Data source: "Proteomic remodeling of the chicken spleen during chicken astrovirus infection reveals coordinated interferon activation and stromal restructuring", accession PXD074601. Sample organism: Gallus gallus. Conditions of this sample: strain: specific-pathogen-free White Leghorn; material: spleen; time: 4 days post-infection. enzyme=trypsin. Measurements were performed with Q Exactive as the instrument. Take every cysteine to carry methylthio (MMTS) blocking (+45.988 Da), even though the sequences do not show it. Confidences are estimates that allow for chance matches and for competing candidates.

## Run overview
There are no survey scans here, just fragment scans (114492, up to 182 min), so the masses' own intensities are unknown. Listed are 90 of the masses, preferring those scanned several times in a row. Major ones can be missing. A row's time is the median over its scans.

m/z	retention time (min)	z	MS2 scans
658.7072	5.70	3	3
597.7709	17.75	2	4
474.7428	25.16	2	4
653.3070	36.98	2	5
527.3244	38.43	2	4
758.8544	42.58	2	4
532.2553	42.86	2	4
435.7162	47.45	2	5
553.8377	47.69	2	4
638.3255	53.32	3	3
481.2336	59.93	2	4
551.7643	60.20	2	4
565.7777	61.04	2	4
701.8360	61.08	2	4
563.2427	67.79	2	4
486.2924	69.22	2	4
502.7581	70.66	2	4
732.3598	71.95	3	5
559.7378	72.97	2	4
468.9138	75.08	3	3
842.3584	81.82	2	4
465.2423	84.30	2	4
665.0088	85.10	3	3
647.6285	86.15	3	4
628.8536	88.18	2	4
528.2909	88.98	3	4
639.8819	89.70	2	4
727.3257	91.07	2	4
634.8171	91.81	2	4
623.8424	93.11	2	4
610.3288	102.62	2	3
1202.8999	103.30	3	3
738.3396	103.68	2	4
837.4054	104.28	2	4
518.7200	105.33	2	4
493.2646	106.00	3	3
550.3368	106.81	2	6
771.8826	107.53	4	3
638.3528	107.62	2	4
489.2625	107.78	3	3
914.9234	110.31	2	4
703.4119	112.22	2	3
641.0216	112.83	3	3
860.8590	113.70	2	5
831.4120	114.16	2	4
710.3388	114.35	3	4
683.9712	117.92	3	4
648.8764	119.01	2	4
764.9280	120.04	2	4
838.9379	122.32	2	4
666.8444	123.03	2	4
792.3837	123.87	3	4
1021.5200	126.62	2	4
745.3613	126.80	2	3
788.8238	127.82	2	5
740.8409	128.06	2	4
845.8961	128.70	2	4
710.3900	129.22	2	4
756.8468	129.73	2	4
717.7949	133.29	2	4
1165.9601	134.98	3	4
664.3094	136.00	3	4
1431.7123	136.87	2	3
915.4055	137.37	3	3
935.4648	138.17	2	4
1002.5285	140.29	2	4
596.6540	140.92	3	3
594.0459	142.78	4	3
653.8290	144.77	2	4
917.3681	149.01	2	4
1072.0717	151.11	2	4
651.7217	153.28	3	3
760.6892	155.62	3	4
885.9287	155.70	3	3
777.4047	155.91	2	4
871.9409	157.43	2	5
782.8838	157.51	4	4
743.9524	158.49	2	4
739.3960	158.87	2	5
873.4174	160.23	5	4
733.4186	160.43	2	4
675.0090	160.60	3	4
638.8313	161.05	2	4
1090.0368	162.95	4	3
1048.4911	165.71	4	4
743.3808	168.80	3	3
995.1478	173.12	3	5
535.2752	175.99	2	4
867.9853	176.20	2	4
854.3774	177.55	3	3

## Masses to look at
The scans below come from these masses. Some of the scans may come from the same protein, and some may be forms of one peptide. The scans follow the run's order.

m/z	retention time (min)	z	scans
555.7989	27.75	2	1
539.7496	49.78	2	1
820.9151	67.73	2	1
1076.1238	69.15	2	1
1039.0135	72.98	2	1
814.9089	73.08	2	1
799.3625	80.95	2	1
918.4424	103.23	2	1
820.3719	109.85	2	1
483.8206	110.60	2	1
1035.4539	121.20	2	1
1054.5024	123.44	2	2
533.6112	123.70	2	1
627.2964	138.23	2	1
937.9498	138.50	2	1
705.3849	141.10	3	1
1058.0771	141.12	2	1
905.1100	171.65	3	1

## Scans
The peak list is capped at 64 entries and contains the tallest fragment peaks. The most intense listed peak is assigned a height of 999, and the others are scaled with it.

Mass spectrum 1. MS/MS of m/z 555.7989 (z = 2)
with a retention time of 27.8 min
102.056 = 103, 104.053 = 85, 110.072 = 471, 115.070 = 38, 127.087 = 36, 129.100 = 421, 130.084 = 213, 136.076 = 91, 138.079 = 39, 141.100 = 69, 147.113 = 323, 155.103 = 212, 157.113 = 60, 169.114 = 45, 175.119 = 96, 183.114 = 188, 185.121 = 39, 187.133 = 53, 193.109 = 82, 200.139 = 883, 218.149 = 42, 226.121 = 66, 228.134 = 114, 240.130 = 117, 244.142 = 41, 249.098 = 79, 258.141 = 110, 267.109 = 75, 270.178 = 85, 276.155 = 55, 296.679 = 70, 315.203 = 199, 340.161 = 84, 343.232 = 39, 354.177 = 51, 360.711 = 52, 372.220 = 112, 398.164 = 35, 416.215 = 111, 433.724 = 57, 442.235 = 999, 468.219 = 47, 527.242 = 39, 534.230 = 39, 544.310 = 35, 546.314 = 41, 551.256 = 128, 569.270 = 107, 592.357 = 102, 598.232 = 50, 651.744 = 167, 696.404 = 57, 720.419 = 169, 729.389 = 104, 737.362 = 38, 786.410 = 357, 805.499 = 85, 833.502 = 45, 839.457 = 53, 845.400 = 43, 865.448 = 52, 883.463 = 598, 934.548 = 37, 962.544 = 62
Likeliest peptide: NLPGGQQTPAK
Assignment confidence: near certain
Alternative assignments: none
From: Catenin delta 1 (CTNND1, A0A3Q2U1A5)
Explained peaks:
130.084 y1-NH3
147.113 y1
200.139 a2
218.149 y2
228.134 b2
315.203 y3
340.161 int(PGGQ)
433.724 y9-NH3++
442.235 y9++
468.219 int(PGGQQ)
544.310 y5
569.270 int(PGGQQT)
729.389 y7
786.410 y8
865.448 y9-H2O
883.463 y9
Probably co-isolated: RLPPQQIEK/2 at m/z 554.83, with y2 276.155, b5 592.357, b6 720.419, b7 833.502, y7 839.457, b8 962.544

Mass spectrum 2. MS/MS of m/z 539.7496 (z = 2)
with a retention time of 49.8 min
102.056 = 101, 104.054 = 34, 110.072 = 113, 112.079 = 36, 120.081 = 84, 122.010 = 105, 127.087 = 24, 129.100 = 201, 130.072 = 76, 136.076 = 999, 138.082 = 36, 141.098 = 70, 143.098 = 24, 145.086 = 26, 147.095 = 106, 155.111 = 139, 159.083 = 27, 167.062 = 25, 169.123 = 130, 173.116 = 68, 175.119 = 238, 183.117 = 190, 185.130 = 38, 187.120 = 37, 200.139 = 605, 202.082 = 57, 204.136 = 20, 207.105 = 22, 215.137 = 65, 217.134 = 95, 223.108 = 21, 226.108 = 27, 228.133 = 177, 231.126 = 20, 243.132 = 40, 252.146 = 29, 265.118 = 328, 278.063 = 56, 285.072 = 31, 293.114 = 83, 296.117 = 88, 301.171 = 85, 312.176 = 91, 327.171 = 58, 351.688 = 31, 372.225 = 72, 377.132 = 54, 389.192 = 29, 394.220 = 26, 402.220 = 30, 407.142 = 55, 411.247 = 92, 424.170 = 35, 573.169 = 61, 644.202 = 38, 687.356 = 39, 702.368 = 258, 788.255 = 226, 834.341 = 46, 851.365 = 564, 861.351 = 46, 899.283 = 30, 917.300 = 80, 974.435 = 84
Likeliest peptide: NLCYQVHR
Assignment confidence: near certain
Alternative assignments: none
From: Catenin delta 1 (CTNND1, A0A3Q2U1A5)
Explained peaks:
110.072 imm H
136.076 imm Y
175.119 y1
200.139 a2
228.133 b2
312.176 y2
351.688 y5++
377.132 b3
394.220 y3-NH3
411.247 y3
702.368 y5
834.341 y6-NH3
851.365 y6
Probably co-isolated: YEGSACQCK/2 at m/z 540.68, with b2 293.114, y3 424.170, y4 573.169, y5 644.202, y7 788.255, y8 917.300

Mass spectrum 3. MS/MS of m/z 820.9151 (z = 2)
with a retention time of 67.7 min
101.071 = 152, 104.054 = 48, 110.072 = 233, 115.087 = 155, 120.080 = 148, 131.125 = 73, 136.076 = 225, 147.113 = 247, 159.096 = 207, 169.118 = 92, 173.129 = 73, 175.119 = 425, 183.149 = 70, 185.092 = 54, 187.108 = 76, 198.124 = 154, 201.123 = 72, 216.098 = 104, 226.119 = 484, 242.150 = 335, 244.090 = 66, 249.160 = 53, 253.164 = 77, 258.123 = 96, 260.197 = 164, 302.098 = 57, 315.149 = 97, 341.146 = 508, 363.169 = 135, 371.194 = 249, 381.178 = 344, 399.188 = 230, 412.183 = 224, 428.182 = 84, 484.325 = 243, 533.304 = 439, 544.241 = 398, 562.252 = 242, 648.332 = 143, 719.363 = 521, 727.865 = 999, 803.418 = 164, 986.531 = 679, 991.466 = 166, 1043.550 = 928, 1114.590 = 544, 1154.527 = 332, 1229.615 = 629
Likeliest peptide: VSPQDAGPGLAN(+0.98)GTLSR
Assignment confidence: near certain
Alternative assignments: none
From: Catenin delta 1 (CTNND1, A0A3Q2U1A5)
Explained peaks:
101.071 imm Q
173.129 int(LS-CO)
175.119 y1
185.092 int(SP)
187.108 b2
198.124 int(PQ-CO)
201.123 int(LS)
226.119 int(PQ)
242.150 int(GLA)
341.146 int(PQD)
412.183 int(PQDA)
533.304 y5
648.332 y6
719.363 y7
727.865 y15++
986.531 y10
1043.550 y11
1114.590 y12
1229.615 y13

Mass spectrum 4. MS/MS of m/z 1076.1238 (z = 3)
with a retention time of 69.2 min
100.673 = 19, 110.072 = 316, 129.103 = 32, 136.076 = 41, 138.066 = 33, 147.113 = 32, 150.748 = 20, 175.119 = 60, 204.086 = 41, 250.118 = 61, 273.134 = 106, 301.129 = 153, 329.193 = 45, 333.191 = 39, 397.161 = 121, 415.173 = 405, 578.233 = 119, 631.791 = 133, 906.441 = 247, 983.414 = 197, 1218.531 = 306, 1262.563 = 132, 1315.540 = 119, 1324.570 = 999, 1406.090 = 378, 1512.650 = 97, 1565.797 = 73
Likeliest peptide: NYHYPDGYGRPYDDSYPGSDHSYGSLSR at M+1
Assignment confidence: very likely
Alternative assignments: none
From: Catenin delta 1 (CTNND1, A0A3Q2U1A5)
Explained peaks:
110.072 imm H
136.076 imm Y
175.119 y1
250.118 a2
273.134 int(YH-CO)
301.129 int(YH)
397.161 b3-H2O
415.173 b3
578.233 b4
631.791 y12++
906.441 y8
983.414 y26+++
1218.531 y22++
1262.563 y12
1315.540 y24-H2O++
1324.570 y24++
1406.090 y25++
1512.650 y14

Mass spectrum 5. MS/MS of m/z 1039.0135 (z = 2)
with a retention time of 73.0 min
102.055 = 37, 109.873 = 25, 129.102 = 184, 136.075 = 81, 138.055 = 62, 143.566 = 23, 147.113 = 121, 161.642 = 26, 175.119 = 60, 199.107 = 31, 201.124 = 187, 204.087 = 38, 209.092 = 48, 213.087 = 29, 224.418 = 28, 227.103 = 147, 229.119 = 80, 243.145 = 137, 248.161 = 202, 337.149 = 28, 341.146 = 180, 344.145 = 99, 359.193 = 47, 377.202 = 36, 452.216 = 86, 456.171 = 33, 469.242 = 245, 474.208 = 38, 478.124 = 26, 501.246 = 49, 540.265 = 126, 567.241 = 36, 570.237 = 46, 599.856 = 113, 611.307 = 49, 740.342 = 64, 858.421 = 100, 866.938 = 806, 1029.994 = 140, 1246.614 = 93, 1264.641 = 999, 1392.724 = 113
Likeliest peptide: DIDPENKPVSLQEAYETK at M+1
Assignment confidence: near certain
Alternative assignments: none
From: Septin (SEPTIN14, A0A8V0YS41)
Explained peaks:
102.055 imm E
129.102 y1-H2O
136.075 imm Y
147.113 y1
199.107 int(PE-CO)
201.124 a2
209.092 int(PE-H2O)
213.087 int(DP)
227.103 int(PE)
229.119 b2
243.145 int(NK)
248.161 y2
341.146 int(PEN)
344.145 b3
359.193 y3-H2O
377.202 y3
456.171 int(DPEN)
469.242 int(PENK)
540.265 y4
570.237 b5
611.307 y5
740.342 y6
858.421 y15-NH3++
866.938 y15++
1029.994 p-NH3++
1246.614 y11-H2O
1264.641 y11
1392.724 y12

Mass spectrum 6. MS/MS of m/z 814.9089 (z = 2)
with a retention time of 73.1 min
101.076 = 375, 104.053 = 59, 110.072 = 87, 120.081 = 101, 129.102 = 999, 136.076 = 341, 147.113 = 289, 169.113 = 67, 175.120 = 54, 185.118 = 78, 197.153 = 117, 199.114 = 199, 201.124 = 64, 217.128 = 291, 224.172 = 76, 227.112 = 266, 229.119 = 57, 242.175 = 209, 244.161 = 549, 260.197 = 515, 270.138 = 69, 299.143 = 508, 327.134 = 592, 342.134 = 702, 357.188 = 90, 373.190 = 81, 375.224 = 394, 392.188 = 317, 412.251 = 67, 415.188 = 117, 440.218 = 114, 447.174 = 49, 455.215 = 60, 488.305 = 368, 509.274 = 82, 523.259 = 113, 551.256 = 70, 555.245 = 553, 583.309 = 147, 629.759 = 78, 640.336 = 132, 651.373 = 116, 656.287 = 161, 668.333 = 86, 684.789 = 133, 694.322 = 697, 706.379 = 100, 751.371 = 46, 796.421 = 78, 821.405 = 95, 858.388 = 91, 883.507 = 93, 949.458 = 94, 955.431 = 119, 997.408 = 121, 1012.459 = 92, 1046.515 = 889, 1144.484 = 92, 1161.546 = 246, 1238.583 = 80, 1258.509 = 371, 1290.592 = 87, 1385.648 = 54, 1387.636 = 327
Likeliest peptide: KLPEDPGADTVDFPK
Assignment confidence: near certain
Alternative assignments: none
From: Catenin delta 1 (CTNND1, A0A3Q2U1A5)
Explained peaks:
120.081 imm F
129.102 y1-H2O
147.113 y1
224.172 b2-H2O
244.161 y2
455.215 int(LPED)
583.309 b5
694.322 y13++
706.379 y6
821.405 y7
949.458 y9
1046.515 y10
1161.546 y11
1238.583 b12
1290.592 y12
1385.648 b13
1387.636 y13

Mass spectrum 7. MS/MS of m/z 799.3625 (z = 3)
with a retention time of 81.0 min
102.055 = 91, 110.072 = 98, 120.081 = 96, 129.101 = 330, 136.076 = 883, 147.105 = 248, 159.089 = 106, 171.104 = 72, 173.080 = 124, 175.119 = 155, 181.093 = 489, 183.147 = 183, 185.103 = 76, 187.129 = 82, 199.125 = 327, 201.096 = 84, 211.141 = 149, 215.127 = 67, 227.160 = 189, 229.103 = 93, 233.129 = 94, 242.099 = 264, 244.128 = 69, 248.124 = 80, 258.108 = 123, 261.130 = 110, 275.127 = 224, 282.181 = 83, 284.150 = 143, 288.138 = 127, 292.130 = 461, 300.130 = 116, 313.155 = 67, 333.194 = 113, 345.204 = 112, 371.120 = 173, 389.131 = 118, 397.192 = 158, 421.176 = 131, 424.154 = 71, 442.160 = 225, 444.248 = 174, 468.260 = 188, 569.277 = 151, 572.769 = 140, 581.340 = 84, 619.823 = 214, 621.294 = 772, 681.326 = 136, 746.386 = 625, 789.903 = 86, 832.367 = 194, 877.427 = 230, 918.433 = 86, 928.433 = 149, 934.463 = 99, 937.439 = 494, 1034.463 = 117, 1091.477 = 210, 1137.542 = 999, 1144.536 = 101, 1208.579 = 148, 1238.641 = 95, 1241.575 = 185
Likeliest peptide: YQETPLATTNNAGPHAASCFGAK at M+1
Assignment confidence: likely
Alternative assignments: none
From: Catenin delta 1 (CTNND1, A0A3Q2U1A5), if the peptide is right
Explained peaks:
102.055 imm E
110.072 imm H
120.081 imm F
136.076 imm Y
282.181 int(PLA)
292.130 b2
300.130 int(NNA)
421.176 b3
832.367 y17++
928.433 y19-H2O++
937.439 y19++
1034.463 y10
1091.477 y11

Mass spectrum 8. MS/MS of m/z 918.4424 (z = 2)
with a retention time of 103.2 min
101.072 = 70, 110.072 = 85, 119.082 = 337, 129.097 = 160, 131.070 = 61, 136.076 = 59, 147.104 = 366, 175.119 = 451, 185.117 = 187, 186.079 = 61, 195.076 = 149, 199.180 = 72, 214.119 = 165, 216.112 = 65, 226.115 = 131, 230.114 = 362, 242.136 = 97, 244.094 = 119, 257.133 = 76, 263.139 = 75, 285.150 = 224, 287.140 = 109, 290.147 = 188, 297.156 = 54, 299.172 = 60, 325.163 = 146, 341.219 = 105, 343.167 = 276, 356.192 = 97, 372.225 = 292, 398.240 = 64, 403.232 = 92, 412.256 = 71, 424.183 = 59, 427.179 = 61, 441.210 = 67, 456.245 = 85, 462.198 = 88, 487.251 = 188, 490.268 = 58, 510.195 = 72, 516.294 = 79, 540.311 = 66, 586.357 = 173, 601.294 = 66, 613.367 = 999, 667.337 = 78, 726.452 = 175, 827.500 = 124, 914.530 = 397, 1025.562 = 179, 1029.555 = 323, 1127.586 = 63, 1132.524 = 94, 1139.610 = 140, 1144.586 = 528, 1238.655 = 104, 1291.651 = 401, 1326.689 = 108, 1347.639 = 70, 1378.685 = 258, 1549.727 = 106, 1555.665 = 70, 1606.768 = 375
Likeliest peptide: TQGGNSFDDSTLPLIDR
Assignment confidence: near certain
Alternative assignments: none
From: Catenin delta 1 (CTNND1, A0A3Q2U1A5)
Explained peaks:
101.072 imm Q
175.119 y1
230.114 b2
290.147 y2
403.232 y3
613.367 y5
726.452 y6
827.500 y7
914.530 y8
1029.555 y9
1144.586 y10
1291.651 y11
1378.685 y12
1606.768 y15

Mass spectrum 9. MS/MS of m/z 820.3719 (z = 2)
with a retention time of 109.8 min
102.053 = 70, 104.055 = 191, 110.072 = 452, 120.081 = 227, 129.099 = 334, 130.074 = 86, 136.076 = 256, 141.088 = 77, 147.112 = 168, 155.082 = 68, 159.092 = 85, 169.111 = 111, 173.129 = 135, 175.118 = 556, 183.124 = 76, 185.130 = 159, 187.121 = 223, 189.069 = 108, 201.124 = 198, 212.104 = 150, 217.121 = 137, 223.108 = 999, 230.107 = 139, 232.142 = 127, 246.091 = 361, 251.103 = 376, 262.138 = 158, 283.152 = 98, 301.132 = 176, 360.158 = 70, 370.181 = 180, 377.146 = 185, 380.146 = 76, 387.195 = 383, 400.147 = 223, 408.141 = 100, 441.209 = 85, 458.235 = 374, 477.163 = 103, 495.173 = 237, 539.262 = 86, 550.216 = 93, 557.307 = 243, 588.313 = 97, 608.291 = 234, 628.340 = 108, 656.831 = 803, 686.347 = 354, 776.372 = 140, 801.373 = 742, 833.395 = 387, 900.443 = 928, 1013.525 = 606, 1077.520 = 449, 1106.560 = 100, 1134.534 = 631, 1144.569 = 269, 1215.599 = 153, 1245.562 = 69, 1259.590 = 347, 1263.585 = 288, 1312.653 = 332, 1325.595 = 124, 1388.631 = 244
Likeliest peptide: SYEDMLVDEVAPDR at M+1
Assignment confidence: near certain
Alternative assignments: none
From: Catenin delta 1 (CTNND1, A0A3Q2U1A5)
Explained peaks:
102.053 imm E
104.055 imm M
136.076 imm Y
175.118 y1
223.108 a2
251.103 b2
360.158 int(DML)
380.146 b3
387.195 y3
408.141 int(YED)
441.209 y4-NH3
458.235 y4
477.163 b4-H2O
495.173 b4
557.307 y5
686.347 y6
801.373 y7
900.443 y8
1013.525 y9
1144.569 y10
1259.590 y11
1388.631 y12

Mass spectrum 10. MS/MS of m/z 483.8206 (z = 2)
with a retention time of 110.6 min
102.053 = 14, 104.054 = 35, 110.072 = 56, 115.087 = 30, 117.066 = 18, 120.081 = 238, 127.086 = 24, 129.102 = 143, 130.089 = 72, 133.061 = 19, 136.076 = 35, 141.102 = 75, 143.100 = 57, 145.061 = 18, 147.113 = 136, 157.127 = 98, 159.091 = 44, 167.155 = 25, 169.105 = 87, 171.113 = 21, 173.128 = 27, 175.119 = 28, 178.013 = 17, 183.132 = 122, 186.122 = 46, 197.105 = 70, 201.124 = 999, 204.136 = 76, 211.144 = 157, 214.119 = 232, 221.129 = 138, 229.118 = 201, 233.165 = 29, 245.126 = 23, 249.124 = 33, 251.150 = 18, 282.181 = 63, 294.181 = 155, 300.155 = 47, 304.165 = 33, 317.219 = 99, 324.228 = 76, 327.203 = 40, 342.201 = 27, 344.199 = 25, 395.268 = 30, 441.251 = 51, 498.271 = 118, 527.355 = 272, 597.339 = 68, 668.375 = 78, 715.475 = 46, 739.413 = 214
Likeliest peptide: VNIIPLIGK
Assignment confidence: near certain
Alternative assignments: none
From: Septin (SEPTIN14, A0A8V0YS41)
Explained peaks:
129.102 y1-H2O
130.089 y1-NH3
147.113 y1
186.122 a2
204.136 y2
214.119 b2
317.219 y3
327.203 b3
527.355 y5
Probably co-isolated: DIAAVGFFK/2 at m/z 484.27, with b2 229.118, y2 294.181, b3 300.155, y3 441.251, y4 498.271, y5 597.339, y6 668.375, y7 739.413

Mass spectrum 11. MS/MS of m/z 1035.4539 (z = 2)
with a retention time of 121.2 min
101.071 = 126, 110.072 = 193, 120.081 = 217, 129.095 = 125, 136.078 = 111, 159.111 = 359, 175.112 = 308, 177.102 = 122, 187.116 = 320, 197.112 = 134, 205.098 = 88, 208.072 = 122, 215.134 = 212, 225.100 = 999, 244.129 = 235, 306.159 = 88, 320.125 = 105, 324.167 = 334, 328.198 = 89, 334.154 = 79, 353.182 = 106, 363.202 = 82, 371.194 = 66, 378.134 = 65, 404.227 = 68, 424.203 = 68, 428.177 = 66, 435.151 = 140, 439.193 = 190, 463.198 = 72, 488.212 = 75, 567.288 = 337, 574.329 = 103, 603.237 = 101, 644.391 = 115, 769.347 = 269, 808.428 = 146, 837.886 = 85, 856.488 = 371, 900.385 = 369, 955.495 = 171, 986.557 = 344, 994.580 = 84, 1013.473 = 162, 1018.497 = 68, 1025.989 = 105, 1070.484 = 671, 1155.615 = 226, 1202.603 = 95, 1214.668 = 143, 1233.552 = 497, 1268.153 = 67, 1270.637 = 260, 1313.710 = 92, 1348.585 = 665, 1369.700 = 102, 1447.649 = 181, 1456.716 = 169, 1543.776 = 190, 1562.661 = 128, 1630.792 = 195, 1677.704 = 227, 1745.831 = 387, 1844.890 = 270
Likeliest peptide: SVGFDDVDYGLMSDYGTAR at M+2
Assignment confidence: near certain
Alternative assignments: none
From: Catenin delta 1 (CTNND1, A0A3Q2U1A5)
Explained peaks:
120.081 imm F
136.078 imm Y
159.111 a2
244.129 b3
320.125 int(GFD)
404.227 y4
435.151 int(GFDD)
488.212 b5-H2O
567.288 y5
603.237 b6-H2O
769.347 y7
900.385 y8
1013.473 y9
1070.484 y10
1233.552 y11
1348.585 y12
1447.649 y13
1562.661 y14
1677.704 y15

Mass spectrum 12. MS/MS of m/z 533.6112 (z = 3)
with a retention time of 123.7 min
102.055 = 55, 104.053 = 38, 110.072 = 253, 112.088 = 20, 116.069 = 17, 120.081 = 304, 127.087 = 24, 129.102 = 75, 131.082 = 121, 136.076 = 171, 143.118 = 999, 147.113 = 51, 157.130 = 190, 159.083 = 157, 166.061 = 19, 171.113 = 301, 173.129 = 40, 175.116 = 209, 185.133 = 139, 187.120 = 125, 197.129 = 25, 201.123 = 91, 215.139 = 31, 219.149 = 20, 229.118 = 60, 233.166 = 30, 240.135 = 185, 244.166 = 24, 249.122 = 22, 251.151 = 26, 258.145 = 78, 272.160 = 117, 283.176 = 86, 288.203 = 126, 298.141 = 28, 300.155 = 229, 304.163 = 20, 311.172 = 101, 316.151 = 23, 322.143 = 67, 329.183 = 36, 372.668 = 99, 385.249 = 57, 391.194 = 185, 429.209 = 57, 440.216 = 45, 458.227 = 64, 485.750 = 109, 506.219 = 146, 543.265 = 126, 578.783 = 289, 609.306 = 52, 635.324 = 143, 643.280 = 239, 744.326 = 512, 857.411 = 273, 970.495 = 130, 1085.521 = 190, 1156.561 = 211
Likeliest peptide: GLSAIADLLTHDSER at M+1
Assignment confidence: near certain
Alternative assignments: none
From: Catenin delta 1 (CTNND1, A0A3Q2U1A5)
Explained peaks:
102.055 imm E
110.072 imm H
112.088 imm R-NH3
143.118 a2
171.113 b2
173.129 int(LS-CO)
197.129 int(LT-H2O)
201.123 int(LS)
215.139 int(LT)
229.118 int(DL)
240.135 b3-H2O
258.145 b3
272.160 int(LSA)
300.155 int(IAD)
304.163 y2
311.172 b4-H2O
322.143 y5++
329.183 b4
372.668 y6++
391.194 y3
429.209 y7++
485.750 y8++
506.219 y4
543.265 y9++
578.783 y10++
635.324 y11++
643.280 y5
744.326 y6
857.411 y7
970.495 y8
1085.521 y9
1156.561 y10

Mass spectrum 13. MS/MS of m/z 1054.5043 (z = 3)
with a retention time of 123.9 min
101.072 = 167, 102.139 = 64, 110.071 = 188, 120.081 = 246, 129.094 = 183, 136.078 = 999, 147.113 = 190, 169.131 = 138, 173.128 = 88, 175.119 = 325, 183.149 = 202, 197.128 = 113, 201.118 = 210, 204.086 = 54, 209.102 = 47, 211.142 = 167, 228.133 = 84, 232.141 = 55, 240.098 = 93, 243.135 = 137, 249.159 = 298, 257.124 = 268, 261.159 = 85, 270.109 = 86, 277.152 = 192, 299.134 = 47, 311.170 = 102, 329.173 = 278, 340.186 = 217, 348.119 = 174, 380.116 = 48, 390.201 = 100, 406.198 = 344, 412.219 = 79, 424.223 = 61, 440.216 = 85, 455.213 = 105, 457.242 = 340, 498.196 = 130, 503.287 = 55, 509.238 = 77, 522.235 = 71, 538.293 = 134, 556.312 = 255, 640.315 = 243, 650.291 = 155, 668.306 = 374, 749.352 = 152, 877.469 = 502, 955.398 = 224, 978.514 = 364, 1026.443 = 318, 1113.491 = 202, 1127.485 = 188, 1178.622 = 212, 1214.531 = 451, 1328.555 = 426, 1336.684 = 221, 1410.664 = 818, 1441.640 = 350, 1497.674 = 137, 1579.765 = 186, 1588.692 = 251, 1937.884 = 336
Likeliest peptide: TVQQVPMGPDGLPLETSPVTSNYVQTMDR at M+1
Assignment confidence: very likely
Alternative assignments: none
From: Catenin delta 1 (CTNND1, A0A3Q2U1A5)
Explained peaks:
101.072 imm Q
136.078 imm Y
173.128 a2
175.119 y1
270.109 int(GPD)
311.170 b3-H2O
340.186 int(PLE)
348.119 int(TMD)
440.216 b4-NH3
457.242 b4
522.235 y4
538.293 b5-H2O
556.312 b5
650.291 y5
749.352 y6
1113.491 y9
1214.531 y10
1410.664 y12
1497.674 y13

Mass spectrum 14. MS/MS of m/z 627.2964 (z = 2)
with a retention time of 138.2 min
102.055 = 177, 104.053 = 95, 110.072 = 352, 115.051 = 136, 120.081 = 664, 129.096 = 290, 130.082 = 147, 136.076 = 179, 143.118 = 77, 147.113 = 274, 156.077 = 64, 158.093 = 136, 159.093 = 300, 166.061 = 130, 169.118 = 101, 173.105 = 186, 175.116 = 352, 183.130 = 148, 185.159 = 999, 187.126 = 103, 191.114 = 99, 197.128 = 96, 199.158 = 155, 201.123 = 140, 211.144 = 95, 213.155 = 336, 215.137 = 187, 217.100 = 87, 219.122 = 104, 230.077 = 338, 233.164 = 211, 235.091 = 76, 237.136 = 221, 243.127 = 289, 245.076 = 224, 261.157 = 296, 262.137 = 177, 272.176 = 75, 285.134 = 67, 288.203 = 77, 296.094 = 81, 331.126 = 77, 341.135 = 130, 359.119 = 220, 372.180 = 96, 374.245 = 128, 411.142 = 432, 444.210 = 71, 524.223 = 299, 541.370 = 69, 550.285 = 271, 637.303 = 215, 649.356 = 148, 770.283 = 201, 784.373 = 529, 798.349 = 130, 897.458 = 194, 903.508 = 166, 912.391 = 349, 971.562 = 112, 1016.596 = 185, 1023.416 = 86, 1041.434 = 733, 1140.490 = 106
Likeliest peptide: LVENCVCLLR
Assignment confidence: near certain
Alternative assignments: none
From: Catenin delta 1 (CTNND1, A0A3Q2U1A5)
Explained peaks:
102.055 imm E
158.093 y1-NH3
288.203 y2
550.285 y4
649.356 y5
798.349 y6
912.391 y7
1023.416 y8-H2O
1041.434 y8
Probably co-isolated: GGDEIFILCDK/2 at m/z 628.29, with b2 115.051, y1 147.113, b3 230.077, b4 359.119, y4 524.223, y5 637.303, y6 784.373, y7 897.458

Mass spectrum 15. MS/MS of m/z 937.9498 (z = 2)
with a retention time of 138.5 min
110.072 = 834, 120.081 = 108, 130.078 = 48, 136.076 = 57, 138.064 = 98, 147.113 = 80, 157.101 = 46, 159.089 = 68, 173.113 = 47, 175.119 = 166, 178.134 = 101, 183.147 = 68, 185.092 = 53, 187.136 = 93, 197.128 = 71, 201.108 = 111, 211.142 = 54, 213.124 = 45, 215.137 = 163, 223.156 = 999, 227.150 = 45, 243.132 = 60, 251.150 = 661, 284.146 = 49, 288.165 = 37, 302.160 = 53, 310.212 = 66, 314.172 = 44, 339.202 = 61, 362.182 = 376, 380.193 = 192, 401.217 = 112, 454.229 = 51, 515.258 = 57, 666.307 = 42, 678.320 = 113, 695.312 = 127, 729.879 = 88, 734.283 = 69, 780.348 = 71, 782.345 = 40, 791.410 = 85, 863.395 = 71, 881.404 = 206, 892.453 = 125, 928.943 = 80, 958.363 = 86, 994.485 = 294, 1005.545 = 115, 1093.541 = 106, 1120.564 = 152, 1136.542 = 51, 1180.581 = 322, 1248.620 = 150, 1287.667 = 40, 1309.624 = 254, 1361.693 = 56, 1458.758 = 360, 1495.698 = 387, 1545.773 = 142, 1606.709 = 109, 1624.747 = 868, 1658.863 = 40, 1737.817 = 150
Likeliest peptide: HIEWESVLTNTAGCLR
Assignment confidence: near certain
Alternative assignments: none
From: Catenin delta 1 (CTNND1, A0A3Q2U1A5)
Explained peaks:
110.072 imm H
159.089 imm W
175.119 y1
223.156 a2
243.132 int(IE)
251.150 b2
362.182 b3-H2O
380.193 b3
666.307 y6
695.312 b5
780.348 y7
782.345 b6
863.395 b7-H2O
881.404 b7
928.943 p-H2O++
994.485 b8
1093.541 y10
1180.581 y11
1309.624 y12
1495.698 y13
1624.747 y14
1737.817 y15
Probably co-isolated: ITISPLQDLTLYNPER/2 at m/z 937.01, with b2 215.137, y3 401.217, y4 515.258, y5 678.320, y7 892.453, y9 1120.564, y10 1248.620, y12 1458.758, y14 1658.863

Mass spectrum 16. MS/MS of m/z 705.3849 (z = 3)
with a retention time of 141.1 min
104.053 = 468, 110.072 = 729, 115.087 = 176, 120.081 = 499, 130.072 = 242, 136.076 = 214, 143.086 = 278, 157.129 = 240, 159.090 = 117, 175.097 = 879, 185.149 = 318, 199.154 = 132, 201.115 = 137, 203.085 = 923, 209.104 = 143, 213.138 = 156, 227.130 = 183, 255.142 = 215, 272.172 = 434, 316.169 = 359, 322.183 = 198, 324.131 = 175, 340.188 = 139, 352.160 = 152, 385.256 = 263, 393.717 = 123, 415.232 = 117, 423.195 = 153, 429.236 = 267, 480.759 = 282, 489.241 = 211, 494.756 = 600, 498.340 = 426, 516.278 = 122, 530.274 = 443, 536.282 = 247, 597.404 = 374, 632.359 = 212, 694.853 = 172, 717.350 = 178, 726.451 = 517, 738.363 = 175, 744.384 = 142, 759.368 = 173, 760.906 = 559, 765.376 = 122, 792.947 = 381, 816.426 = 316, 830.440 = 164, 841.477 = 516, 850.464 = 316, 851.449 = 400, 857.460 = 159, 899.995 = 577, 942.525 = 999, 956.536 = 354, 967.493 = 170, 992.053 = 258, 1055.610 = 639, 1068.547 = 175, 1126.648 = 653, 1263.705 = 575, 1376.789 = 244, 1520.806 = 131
Likeliest peptide: MAIVDHALHALTDEVIIPR
Assignment confidence: near certain
Alternative assignments: none
From: Catenin delta 1 (CTNND1, A0A3Q2U1A5)
Explained peaks:
104.053 imm M
110.072 imm H
203.085 b2
209.104 int(HA)
255.142 y2-NH3
272.172 y2
316.169 b3
324.131 int(DHA)
352.160 int(VDH)
385.256 y3
494.756 b9++
498.340 y4
597.404 y5
632.359 y11++
694.853 b13++
726.451 y6
738.363 b7
759.368 b14++
792.947 y14++
841.477 y7
850.464 y15++
851.449 b8
899.995 y16++
942.525 y8
956.536 y17++
992.053 y18++
1055.610 y9
1126.648 y10
1263.705 y11
1376.789 y12
Probably co-isolated: AAATFQPELLTHILDGGAER/3 at m/z 704.04, with y5 489.241, y7 717.350, y8 830.440, y9 967.493, y10 1068.547, y14 1520.806

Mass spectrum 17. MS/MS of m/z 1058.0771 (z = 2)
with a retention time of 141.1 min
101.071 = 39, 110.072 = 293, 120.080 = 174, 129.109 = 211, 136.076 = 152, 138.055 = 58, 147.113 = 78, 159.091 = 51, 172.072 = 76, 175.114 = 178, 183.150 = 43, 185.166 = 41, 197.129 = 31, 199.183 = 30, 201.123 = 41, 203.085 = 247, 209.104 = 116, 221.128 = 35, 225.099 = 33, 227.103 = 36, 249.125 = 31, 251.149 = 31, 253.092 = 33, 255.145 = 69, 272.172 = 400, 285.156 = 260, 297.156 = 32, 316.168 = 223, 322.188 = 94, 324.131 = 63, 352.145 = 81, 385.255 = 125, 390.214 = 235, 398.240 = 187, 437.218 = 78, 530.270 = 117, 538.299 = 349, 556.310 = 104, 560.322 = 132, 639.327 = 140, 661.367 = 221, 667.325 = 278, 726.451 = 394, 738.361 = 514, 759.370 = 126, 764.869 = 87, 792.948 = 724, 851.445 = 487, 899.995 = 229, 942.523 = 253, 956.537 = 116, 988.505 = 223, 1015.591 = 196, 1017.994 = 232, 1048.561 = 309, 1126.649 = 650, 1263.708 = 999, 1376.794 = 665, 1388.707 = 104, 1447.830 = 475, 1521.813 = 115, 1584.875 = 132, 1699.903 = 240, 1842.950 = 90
Likeliest peptide: MAIVDHALHALTDEVIIPR at M+1
Assignment confidence: near certain
Alternative assignments: none
From: Catenin delta 1 (CTNND1, A0A3Q2U1A5)
Explained peaks:
110.072 imm H
203.085 b2
209.104 int(HA)
225.099 int(DH-CO)
251.149 int(LH)
253.092 int(DH)
255.145 y2-NH3
272.172 y2
316.168 b3
322.188 int(HAL)
324.131 int(DHA)
385.255 y3
437.218 int(DHAL)
530.270 b5
639.327 a6
667.325 b6
726.451 y6
738.361 b7
759.370 b14++
792.948 y14++
851.445 b8
899.995 y16++
942.523 y8
956.537 y17++
988.505 b9
1048.561 p-H2O++
1126.649 y10
1263.708 y11
1376.794 y12
1388.707 b13
1447.830 y13
1584.875 y14
1699.903 y15

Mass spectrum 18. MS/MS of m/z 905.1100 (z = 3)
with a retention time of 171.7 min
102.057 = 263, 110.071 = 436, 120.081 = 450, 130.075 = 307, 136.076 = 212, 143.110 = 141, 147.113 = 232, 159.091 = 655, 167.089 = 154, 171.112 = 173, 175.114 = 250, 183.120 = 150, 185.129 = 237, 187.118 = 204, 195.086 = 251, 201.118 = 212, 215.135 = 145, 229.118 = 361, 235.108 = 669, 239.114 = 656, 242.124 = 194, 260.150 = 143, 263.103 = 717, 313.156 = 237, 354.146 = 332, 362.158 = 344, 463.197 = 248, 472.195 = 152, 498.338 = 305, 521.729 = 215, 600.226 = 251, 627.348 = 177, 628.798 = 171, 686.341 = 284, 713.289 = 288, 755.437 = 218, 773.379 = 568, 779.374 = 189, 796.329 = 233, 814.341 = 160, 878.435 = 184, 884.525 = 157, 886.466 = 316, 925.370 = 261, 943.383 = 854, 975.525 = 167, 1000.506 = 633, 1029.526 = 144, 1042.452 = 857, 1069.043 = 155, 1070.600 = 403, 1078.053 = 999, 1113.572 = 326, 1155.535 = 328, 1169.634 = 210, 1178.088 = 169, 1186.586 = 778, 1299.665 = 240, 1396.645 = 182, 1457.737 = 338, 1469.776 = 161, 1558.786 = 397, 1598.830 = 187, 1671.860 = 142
Likeliest peptide: THDMDLTEVITGTLWNLSSHDSIK
Assignment confidence: near certain
Alternative assignments: none
From: Catenin delta 1 (CTNND1, A0A3Q2U1A5)
Explained peaks:
102.057 imm E
110.071 imm H
147.113 y1
159.091 imm W
229.118 int(DL)
239.114 b2
472.195 b8++
521.729 b9++
628.798 b11++
686.341 y6
713.289 b6
773.379 y7
796.329 b7-H2O
814.341 b7
886.466 y8
925.370 b8-H2O
943.383 b8
1000.506 y9
1042.452 b9
1155.535 b10
1186.586 y10
1299.665 y11
1396.645 b13-H2O
1457.737 y13
1558.786 y14
1671.860 y15

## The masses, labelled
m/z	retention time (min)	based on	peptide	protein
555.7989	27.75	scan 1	NLPGGQQTPAK	CTNND1
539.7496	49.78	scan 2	NLCYQVHR	CTNND1
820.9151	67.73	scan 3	VSPQDAGPGLAN(+0.98)GTLSR	CTNND1
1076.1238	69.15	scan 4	NYHYPDGYGRPYDDSYPGSDHSYGSLSR at M+1	CTNND1
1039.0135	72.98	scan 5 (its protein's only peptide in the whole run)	DIDPENKPVSLQEAYETK at M+1	SEPTIN14 (rests on one peptide)
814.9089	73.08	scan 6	KLPEDPGADTVDFPK	CTNND1
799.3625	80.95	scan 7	YQETPLATTNNAGPHAASCFGAK at M+1 (uncertain)	CTNND1, if the peptide is right
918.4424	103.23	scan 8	TQGGNSFDDSTLPLIDR	CTNND1
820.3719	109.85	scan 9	SYEDMLVDEVAPDR at M+1	CTNND1
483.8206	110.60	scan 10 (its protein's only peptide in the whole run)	VNIIPLIGK	SEPTIN14 (rests on one peptide)
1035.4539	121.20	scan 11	SVGFDDVDYGLMSDYGTAR at M+2	CTNND1
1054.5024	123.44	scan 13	TVQQVPMGPDGLPLETSPVTSNYVQTMDR at M+1	CTNND1
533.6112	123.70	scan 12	GLSAIADLLTHDSER at M+1	CTNND1
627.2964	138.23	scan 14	LVENCVCLLR	CTNND1
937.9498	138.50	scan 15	HIEWESVLTNTAGCLR	CTNND1
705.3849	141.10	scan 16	MAIVDHALHALTDEVIIPR	CTNND1
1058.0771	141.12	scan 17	MAIVDHALHALTDEVIIPR at M+1	CTNND1
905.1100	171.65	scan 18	THDMDLTEVITGTLWNLSSHDSIK	CTNND1

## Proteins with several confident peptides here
- Scans 1, 2, 3, 4, 6, 8, 9, 11, 12, 13, 14, 15, 16, 17 and 18: 14 peptides of Catenin delta 1 (CTNND1, A0A3Q2U1A5). These scans cover residues 46-62, 154-182, 207-234, 289-307, 321-334, 464-506, 521-536, 576-593, 635-649, 712-726, 759-769 and 860-876 of its 954 residues. Scan 7 may belong here too.
- Scans 5 and 10: 2 peptides of Septin (SEPTIN14, A0A8V0YS41). These scans cover residues 175-183 and 308-325 of its 466 residues.